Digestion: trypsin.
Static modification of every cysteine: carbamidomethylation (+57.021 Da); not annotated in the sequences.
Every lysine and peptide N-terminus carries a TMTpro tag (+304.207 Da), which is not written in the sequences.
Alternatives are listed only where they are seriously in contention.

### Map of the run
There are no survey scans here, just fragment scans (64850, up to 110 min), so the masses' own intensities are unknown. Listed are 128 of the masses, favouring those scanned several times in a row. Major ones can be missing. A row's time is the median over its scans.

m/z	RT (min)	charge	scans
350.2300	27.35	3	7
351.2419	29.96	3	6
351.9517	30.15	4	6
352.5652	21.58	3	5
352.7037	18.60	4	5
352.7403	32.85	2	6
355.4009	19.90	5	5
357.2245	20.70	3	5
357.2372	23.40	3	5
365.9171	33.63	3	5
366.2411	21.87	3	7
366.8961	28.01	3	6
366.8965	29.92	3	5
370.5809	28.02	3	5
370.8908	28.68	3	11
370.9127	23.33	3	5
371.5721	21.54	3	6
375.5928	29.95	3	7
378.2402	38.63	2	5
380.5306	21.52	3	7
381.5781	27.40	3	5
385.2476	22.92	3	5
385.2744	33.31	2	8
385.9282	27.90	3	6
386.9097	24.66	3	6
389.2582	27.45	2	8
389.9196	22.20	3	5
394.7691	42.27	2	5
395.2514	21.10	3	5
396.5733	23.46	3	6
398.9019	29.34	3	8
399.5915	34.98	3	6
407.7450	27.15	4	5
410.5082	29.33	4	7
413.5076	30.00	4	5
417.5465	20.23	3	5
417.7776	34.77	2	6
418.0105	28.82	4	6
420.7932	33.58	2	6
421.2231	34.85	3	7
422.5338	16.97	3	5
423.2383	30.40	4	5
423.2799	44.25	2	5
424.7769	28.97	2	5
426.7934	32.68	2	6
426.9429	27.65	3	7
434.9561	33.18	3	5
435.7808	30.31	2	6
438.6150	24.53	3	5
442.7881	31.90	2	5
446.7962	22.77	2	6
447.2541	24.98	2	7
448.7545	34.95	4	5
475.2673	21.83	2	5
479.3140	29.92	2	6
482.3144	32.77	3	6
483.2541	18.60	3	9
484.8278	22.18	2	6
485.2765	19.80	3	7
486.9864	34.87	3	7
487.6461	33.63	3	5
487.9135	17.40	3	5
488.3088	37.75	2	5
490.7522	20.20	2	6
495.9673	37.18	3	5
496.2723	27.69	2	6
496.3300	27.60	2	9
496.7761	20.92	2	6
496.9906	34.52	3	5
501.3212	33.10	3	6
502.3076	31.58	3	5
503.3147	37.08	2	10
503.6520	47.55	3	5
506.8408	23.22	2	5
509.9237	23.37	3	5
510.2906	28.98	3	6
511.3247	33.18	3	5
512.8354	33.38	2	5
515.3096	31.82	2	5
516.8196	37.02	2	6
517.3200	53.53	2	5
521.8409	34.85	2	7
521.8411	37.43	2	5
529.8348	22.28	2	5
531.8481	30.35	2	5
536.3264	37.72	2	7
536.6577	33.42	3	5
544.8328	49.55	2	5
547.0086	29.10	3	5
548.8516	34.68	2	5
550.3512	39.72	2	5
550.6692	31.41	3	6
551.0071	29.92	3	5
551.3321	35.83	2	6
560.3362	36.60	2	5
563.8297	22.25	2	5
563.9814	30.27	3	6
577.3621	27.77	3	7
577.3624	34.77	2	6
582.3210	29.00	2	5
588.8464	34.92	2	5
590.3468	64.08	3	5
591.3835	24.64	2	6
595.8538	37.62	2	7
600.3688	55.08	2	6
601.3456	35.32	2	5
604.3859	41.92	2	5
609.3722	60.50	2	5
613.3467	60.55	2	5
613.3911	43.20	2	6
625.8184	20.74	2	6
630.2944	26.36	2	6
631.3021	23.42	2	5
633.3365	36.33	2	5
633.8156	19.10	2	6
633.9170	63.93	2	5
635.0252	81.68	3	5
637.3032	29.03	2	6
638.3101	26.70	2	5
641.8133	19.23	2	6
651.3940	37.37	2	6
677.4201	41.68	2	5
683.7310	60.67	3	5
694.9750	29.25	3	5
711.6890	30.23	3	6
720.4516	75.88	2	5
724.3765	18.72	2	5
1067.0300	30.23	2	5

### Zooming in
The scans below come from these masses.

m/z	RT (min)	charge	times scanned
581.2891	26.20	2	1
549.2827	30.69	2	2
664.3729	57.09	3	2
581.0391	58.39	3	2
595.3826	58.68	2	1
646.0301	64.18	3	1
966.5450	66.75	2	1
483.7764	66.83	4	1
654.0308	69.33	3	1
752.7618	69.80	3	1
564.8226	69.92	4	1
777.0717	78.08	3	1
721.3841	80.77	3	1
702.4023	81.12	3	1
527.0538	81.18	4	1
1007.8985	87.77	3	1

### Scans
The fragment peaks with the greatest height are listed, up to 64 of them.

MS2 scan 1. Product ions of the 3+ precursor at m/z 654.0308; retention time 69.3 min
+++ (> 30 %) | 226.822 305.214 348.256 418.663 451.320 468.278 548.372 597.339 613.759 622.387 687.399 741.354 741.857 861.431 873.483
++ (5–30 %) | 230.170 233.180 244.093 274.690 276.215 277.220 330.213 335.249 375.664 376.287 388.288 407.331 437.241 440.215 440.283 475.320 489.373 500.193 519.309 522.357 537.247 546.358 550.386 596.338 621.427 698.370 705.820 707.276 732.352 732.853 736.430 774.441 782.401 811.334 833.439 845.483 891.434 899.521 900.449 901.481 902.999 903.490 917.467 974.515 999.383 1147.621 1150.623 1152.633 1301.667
Peptide candidates:
#1 S[Formyl]VPAWLEADHAK (90%)
Peak annotations:
- intact tag, 305.214
- y3++, 330.213
- y1, 451.320
- b2, 519.309
- y2, 522.357
- b4, 687.399
- y4, 774.441
- y5, 845.483
- b5, 873.483
- y6, 974.515
- b9, 1301.667

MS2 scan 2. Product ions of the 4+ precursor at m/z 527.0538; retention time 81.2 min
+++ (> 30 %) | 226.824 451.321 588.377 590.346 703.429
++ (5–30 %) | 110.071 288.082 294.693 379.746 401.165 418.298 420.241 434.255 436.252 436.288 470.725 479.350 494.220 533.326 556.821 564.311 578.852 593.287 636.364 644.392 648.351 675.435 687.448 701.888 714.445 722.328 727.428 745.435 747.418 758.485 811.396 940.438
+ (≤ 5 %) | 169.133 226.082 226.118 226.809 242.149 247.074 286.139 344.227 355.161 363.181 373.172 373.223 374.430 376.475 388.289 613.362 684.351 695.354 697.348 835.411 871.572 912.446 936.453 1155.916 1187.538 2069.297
Peptide candidates:
#1 DIGIMDGDLLAVHK (99%)
Peak annotations:
- Imm-H, 110.071
- internal MD, 247.074
- internal GDL, 286.139
- internal DGD, 288.082
- y2++, 294.693
- y3++, 344.227
- y4++, 379.746
- internal DGDL, 401.165
- b1, 420.241
- y5++, 436.288
- y1, 451.321
- b2, 533.326
- y8++, 578.852
- y2, 588.377
- b3, 590.346
- y9++, 636.364
- a4, 675.435
- y3, 687.448
- y10++, 701.888
- b4, 703.429
- y4, 758.485
- y5, 871.572

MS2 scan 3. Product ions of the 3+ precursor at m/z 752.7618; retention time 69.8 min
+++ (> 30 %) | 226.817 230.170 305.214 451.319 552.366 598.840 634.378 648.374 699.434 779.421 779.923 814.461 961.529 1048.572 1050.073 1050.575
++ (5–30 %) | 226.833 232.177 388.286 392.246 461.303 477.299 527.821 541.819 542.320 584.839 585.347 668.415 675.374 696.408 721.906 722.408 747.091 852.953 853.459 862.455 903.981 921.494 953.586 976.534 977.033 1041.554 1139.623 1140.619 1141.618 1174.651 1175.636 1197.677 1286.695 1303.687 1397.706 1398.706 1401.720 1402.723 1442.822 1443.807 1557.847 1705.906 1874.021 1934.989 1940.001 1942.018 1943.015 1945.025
Peptide candidates:
#1 SKEENVFDFTK (99%)
Peak annotations:
- intact tag, 305.214
- b1, 392.246
- y1, 451.319
- b3++, 477.299
- b4++, 541.819
- b4++ iso1, 542.320
- y2, 552.366
- b5++, 598.840
- b6++, 648.374
- y3, 699.434
- b7++, 721.906
- b7++ iso1, 722.408
- precursor-NH3+++, 747.091
- b8++, 779.421
- b8++ iso1, 779.923
- y4, 814.461
- b9++, 852.953
- b9++ iso1, 853.459
- b3, 953.586
- y5, 961.529
- y7, 1174.651
- y8, 1303.687
- b7, 1442.822
- b8, 1557.847

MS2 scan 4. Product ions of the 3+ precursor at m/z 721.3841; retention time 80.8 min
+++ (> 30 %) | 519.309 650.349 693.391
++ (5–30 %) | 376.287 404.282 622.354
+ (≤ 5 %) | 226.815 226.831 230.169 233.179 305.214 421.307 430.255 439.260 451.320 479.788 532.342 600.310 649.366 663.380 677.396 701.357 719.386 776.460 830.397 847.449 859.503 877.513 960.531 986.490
Peptide candidates:
#1 LNMLTVAEGVETPEQAR (90%)
Peak annotations:
- intact tag, 305.214
- b2, 532.342
- y5, 600.310
- b3, 663.380
- y6, 701.357
- b4, 776.460
- y7, 830.397
- b5-H2O, 859.503
- b5, 877.513
- y9, 986.490

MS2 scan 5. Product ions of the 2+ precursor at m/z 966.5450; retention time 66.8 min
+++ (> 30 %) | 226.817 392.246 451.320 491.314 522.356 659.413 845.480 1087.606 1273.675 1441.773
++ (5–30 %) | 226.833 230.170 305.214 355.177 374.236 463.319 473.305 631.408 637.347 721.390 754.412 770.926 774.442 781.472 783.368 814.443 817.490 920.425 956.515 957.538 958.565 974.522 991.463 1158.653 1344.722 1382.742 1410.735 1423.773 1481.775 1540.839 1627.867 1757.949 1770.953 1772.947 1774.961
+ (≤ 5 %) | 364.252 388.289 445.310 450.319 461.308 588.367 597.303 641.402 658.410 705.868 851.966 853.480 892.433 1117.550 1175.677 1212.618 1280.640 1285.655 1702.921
Compared with scan 1, the neutral mass is about 28.00 Da lighter. The peaks in common include scan 1's y1, y2, y4 and y6. Moved by the same mass: that scan's b2 to 491.314, b5 to 845.480, b9 to 1273.675.
Peptide candidates:
#1 SVPAWLEADHAK (99%)
Peak annotations:
- intact tag, 305.214
- internal PAW, 355.177
- a1, 364.252
- b1, 392.246
- y1, 451.320
- a2, 463.319
- b2-H2O, 473.305
- b2, 491.314
- y2, 522.356
- b3, 588.367
- internal PAWLE, 597.303
- y8++, 637.347
- y3-H2O, 641.402
- b10++, 705.868
- y10++, 721.390
- y11++, 770.926
- y4, 774.442
- a5, 817.490
- b5, 845.480
- y6-H2O, 956.515
- precursor-H2O++, 957.538
- b6, 958.565
- y6, 974.522
- b7, 1087.606
- b8, 1158.653
- b9, 1273.675
- y9, 1344.722
- a10, 1382.742
- b10, 1410.735
- y10-H2O, 1423.773
- y10, 1441.773
- b11, 1481.775
- y11, 1540.839

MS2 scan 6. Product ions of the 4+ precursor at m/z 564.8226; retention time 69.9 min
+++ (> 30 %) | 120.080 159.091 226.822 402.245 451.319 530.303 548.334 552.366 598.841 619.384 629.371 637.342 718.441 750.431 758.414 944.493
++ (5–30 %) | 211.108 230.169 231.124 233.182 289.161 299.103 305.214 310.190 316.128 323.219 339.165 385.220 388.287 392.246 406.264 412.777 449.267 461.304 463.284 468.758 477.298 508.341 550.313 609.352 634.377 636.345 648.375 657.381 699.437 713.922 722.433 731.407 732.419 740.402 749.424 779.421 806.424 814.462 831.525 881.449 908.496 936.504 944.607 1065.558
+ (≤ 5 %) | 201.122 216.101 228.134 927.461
Same neutral mass as scan 3, at another charge and at about the same time. The peaks in common include that scan's b3++, b5++, b6++, b8++, y1, y2, y3 and y4.
Peptide candidates:
#1 SKEENVFDFTK (99%)
Peak annotations:
- Imm-F, 120.080
- intact tag, 305.214
- b1, 392.246
- b2++, 412.777
- y1, 451.319
- b3++, 477.298
- y2, 552.366
- b5++, 598.841
- b6++, 648.375
- y3, 699.437
- b8++, 779.421
- y4, 814.462

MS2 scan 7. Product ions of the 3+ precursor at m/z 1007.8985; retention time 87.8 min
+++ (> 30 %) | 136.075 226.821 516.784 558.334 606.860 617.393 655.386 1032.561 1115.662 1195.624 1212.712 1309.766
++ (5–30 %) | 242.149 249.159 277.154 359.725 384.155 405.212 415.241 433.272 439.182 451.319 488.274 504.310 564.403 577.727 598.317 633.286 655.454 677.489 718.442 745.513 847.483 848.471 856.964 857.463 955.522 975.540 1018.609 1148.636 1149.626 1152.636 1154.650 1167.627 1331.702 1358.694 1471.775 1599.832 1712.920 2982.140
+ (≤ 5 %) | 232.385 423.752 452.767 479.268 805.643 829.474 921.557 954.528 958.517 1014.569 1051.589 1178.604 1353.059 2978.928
Peptide candidates:
#1 QALTEQGYYLQLPPPPEDLLK (99%)
Peak annotations:
- Imm-Y, 136.075
- internal LQ, 242.149
- internal YL-CO, 249.159
- internal YL, 277.154
- internal GYY, 384.155
- internal YLQ, 405.212
- b1, 433.272
- internal PPED, 439.182
- y1, 451.319
- y5-NH3++, 452.767
- b2, 504.310
- y7++, 558.334
- y2, 564.403
- y8++, 606.860
- b3, 617.393
- internal PPPPED, 633.286
- y9++, 655.386
- y3, 677.489
- b4, 718.442
- b5-H2O, 829.474
- b5, 847.483
- y5, 921.557
- b6-NH3, 958.517
- b6, 975.540
- y6, 1018.609
- b7, 1032.561
- y7, 1115.662
- a8, 1167.627
- b8-NH3, 1178.604
- b8, 1195.624
- y8, 1212.712
- y9, 1309.766
- b9, 1358.694
- b10, 1471.775
- b11, 1599.832
- b12, 1712.920

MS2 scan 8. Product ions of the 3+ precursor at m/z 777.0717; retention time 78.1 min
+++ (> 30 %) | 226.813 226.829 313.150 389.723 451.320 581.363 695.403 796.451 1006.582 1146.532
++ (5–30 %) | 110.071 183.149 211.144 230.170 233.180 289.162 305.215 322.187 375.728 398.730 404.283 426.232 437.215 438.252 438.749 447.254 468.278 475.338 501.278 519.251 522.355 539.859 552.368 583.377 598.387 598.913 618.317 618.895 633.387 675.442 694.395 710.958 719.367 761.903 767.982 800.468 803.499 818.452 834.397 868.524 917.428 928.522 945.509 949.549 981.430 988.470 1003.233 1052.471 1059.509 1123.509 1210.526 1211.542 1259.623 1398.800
Peptide candidates:
#1 YLNTPIISAAM[Oxidation]DTVTENR (99%)
Peak annotations:
- y2, 289.162
- intact tag, 305.215
- internal NTP, 313.150
- internal LNTP, 426.232
- b1, 468.278
- y4, 519.251
- b2, 581.363
- y5, 618.317
- b3, 695.403
- y6, 719.367
- b4, 796.451
- y7, 834.397
- y8-CH4SO, 917.428
- y8, 981.430
- y9-CH4SO, 988.470
- b6, 1006.582
- y9, 1052.471
- y10-CH4SO, 1059.509
- y10, 1123.509
- y11-CH4SO, 1146.532
- y11, 1210.526
- y12-CH4SO, 1259.623

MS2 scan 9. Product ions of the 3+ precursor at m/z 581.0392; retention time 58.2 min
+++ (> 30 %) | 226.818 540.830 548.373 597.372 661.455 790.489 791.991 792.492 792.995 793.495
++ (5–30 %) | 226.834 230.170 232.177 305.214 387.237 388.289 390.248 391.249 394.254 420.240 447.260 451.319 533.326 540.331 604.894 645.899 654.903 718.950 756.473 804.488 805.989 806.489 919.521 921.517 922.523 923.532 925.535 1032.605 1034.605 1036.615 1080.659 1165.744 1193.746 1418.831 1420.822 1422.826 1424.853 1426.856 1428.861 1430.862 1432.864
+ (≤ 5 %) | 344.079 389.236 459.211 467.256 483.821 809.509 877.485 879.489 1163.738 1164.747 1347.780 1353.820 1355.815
Peptide candidates:
#1 DLKDIPK (95%)
Peak annotations:
- intact tag, 305.214
- b1, 420.240
- y1, 451.319
- b2, 533.326
- b4++, 540.830
- y2, 548.373
- b5++, 597.372
- y5++, 604.894
- b6++, 645.899
- y3, 661.455
- b4, 1080.659
- a5, 1165.744
- b5, 1193.746

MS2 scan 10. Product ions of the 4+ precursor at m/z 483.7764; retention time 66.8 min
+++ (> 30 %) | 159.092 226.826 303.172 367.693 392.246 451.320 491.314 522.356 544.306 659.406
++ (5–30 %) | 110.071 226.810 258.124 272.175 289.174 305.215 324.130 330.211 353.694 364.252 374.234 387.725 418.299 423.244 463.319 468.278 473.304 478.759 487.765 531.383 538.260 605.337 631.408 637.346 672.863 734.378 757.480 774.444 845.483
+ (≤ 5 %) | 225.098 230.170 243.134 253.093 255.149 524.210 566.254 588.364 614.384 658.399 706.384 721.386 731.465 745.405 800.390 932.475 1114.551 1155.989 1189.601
Same neutral mass as scan 5, in a different charge state and at about the same time. Recurring here: scan 5's b2, b3, b5, y1, y2, y4, y8++ and y10++.
Peptide candidates:
#1 SVPAWLEADHAK (99%)
Peak annotations:
- Imm-H, 110.071
- Imm-W, 159.092
- internal DH-CO, 225.098
- internal LE, 243.134
- internal DH, 253.093
- internal AW, 258.124
- intact tag, 305.215
- internal ADH, 324.130
- y3++, 330.211
- a1, 364.252
- y4++, 387.725
- b1, 392.246
- y5++, 423.244
- y1, 451.320
- a2, 463.319
- b2-H2O, 473.304
- y6-H2O++, 478.759
- y6++, 487.765
- b2, 491.314
- y2, 522.356
- y7++, 544.306
- b3, 588.364
- a4, 631.408
- y8++, 637.346
- b4, 659.406
- y9++, 672.863
- y10++, 721.386
- y4, 774.444
- b5, 845.483

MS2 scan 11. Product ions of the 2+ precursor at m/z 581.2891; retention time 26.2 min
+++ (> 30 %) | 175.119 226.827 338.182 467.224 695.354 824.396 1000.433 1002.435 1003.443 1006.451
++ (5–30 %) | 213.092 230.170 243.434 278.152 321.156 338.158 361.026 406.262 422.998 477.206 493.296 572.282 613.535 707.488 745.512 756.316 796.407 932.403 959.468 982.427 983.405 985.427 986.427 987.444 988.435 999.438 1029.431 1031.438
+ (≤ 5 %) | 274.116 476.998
Peptide candidates:
#1 TSSDEYR (99%)
Peak annotations:
- y1, 175.119
- y2-NH3, 321.156
- y2, 338.182
- b1, 406.262
- y3, 467.224
- b2, 493.296
- precursor-H2O++, 572.282
- b4, 695.354
- y6, 756.316
- b5, 824.396

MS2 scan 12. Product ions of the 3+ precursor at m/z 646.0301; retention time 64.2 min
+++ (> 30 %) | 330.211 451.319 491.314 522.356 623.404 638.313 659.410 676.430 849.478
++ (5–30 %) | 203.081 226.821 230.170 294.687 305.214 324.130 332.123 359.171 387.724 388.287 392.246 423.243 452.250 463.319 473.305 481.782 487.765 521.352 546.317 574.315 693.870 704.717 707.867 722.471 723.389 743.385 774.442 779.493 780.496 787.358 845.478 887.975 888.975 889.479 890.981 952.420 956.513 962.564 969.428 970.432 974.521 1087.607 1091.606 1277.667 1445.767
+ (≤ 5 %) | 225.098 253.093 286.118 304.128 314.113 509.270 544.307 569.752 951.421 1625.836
Against scan 10, the neutral mass is about 3.99 Da heavier. Shared peaks include that scan's y1, y2, y3++, y4, y4++, y5++, y6++ and y7++. Moved by the same mass, divided by the ion's charge: scan 10's b5 to 849.478, y10++ to 723.389.
Peptide candidates:
#1 SVPAW[Trp->Kynurenin]LEADHAK (80%)
Peak annotations:
- internal DH-CO, 225.098
- internal DH, 253.093
- intact tag, 305.214
- internal ADH, 324.130
- y3++, 330.211
- internal PAW[Trp->Kynurenin], 359.171
- y4++, 387.724
- b1, 392.246
- y5++, 423.243
- y1, 451.319
- a2, 463.319
- b2-H2O, 473.305
- y6++, 487.765
- b2, 491.314
- y2, 522.356
- y7++, 544.307
- b4, 659.410
- b10++, 707.867
- y10++, 723.389
- b11++, 743.385
- y4, 774.442
- y5, 845.478
- b5, 849.478
- y6-H2O, 956.513
- b6, 962.564
- y6, 974.521
- y7, 1087.607
- b7, 1091.606
- b9, 1277.667
- y10, 1445.767

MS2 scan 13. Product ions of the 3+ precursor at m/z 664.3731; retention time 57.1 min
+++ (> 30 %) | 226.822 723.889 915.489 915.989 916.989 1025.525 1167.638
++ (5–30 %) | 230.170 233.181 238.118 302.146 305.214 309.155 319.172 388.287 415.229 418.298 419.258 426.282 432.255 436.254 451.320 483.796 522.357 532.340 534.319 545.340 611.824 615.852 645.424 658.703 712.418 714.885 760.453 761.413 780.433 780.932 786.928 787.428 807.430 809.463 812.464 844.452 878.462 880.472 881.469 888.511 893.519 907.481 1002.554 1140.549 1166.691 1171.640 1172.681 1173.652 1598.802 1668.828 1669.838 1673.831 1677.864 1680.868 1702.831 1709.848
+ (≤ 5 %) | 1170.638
Peptide candidates:
#1 NKDTYSEILGSR (99%)
Peak annotations:
- y3-NH3, 302.146
- intact tag, 305.214
- y3, 319.172
- y4-NH3, 415.229
- b1, 419.258
- b2++, 426.282
- y4, 432.255
- b3++, 483.796
- b4++, 534.319
- y5, 545.340
- b5++, 615.852
- precursor-NH3+++, 658.703
- b7-H2O++, 714.885
- b7++, 723.889
- y7, 761.413
- b8++, 780.433
- b8++ iso1, 780.932
- y11++, 786.928
- y11++ iso1, 787.428
- y9, 1025.525
- y10, 1140.549

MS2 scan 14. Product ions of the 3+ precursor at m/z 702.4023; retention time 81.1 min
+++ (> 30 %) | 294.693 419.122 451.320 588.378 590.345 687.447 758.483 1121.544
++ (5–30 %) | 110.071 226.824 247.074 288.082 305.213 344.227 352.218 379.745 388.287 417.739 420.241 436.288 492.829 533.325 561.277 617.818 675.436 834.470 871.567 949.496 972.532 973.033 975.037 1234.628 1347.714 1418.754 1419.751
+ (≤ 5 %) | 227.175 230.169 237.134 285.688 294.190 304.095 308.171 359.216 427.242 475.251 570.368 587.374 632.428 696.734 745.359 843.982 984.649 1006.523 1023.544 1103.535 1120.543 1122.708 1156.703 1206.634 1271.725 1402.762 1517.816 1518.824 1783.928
The same neutral mass as scan 2, in a different charge state and at about the same time. The peaks in common include scan 2's y2, y2++, y3, y3++, y4, y4++, y5 and y5++.
Peptide candidates:
#1 DIGIMDGDLLAVHK (99%)
Peak annotations:
- Imm-H, 110.071
- internal LL, 227.175
- internal VH, 237.134
- internal MD, 247.074
- internal DGD, 288.082
- y2++, 294.693
- internal MDG, 304.095
- intact tag, 305.213
- internal AVH, 308.171
- y3++, 344.227
- y4++, 379.745
- internal MDGD, 419.122
- b1, 420.241
- y5++, 436.288
- y1, 451.320
- y6++, 492.829
- b2, 533.325
- y2-H2O, 570.368
- y2, 588.378
- b3, 590.345
- y3, 687.447
- y4, 758.483
- b5, 834.470
- y5, 871.567
- b6, 949.496
- y6, 984.649
- b7, 1006.523
- b8-H2O, 1103.535
- b8, 1121.544
- y8, 1156.703
- a9, 1206.634
- b9, 1234.628
- y9, 1271.725
- b10, 1347.714
- y10, 1402.762
- b11, 1418.754
- b11 iso1, 1419.751
- b12, 1517.816
- b12 iso1, 1518.824

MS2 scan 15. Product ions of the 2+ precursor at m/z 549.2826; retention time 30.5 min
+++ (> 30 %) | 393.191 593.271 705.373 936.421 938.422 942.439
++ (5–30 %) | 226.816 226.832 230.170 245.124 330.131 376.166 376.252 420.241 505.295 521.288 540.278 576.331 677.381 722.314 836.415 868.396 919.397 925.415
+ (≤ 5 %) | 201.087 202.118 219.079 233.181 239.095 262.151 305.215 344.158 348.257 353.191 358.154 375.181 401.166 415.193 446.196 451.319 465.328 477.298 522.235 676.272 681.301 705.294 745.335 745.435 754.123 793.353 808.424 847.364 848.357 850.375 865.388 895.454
Peptide candidates:
#1 AEAEMSR (99%)
Peak annotations:
- y2-NH3, 245.124
- y2, 262.151
- intact tag, 305.215
- internal EAE, 330.131
- a1, 348.257
- y3-H2O, 375.181
- y3-NH3, 376.166
- b1, 376.252
- y3, 393.191
- a2, 477.298
- b2, 505.295
- y4, 522.235
- precursor-H2O++, 540.278
- b3, 576.331
- y5, 593.271
- a4, 677.381
- y6-NH3, 705.294
- b4, 705.373
- y6, 722.314
- a5, 808.424
- b5, 836.415

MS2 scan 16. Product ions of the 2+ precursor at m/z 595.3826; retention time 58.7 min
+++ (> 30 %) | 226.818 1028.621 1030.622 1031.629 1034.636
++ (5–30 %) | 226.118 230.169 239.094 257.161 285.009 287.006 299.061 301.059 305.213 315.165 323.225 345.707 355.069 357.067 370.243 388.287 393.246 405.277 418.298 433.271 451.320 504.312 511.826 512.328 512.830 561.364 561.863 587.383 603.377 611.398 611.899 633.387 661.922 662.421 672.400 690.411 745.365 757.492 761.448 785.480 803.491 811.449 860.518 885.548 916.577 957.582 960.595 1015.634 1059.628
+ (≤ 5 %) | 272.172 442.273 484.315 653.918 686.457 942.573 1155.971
Peptide candidates:
#1 QAVSIIVR (99%)
Peak annotations:
- y2-NH3, 257.161
- intact tag, 305.213
- y3-NH3, 370.243
- a1, 405.277
- b1, 433.271
- b2, 504.312
- y5, 587.383
- b3, 603.377
- b4-H2O, 672.400
- y6, 686.457
- b4, 690.411
- y7, 757.492
- b5-H2O, 785.480
- b5, 803.491
- b6, 916.577
- b7, 1015.634

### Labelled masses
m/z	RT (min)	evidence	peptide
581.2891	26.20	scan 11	TSSDEYR
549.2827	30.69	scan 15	AEAEMSR
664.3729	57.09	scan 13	NKDTYSEILGSR
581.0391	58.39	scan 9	DLKDIPK
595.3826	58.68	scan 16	QAVSIIVR
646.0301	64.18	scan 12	SVPAW[Trp->Kynurenin]LEADHAK (uncertain)
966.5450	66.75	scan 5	SVPAWLEADHAK
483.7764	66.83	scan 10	SVPAWLEADHAK
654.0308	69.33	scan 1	S[Formyl]VPAWLEADHAK
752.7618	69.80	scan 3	SKEENVFDFTK
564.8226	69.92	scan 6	SKEENVFDFTK
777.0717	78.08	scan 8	YLNTPIISAAM[Oxidation]DTVTENR
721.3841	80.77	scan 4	LNMLTVAEGVETPEQAR
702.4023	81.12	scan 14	DIGIMDGDLLAVHK
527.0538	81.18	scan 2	DIGIMDGDLLAVHK
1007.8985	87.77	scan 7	QALTEQGYYLQLPPPPEDLLK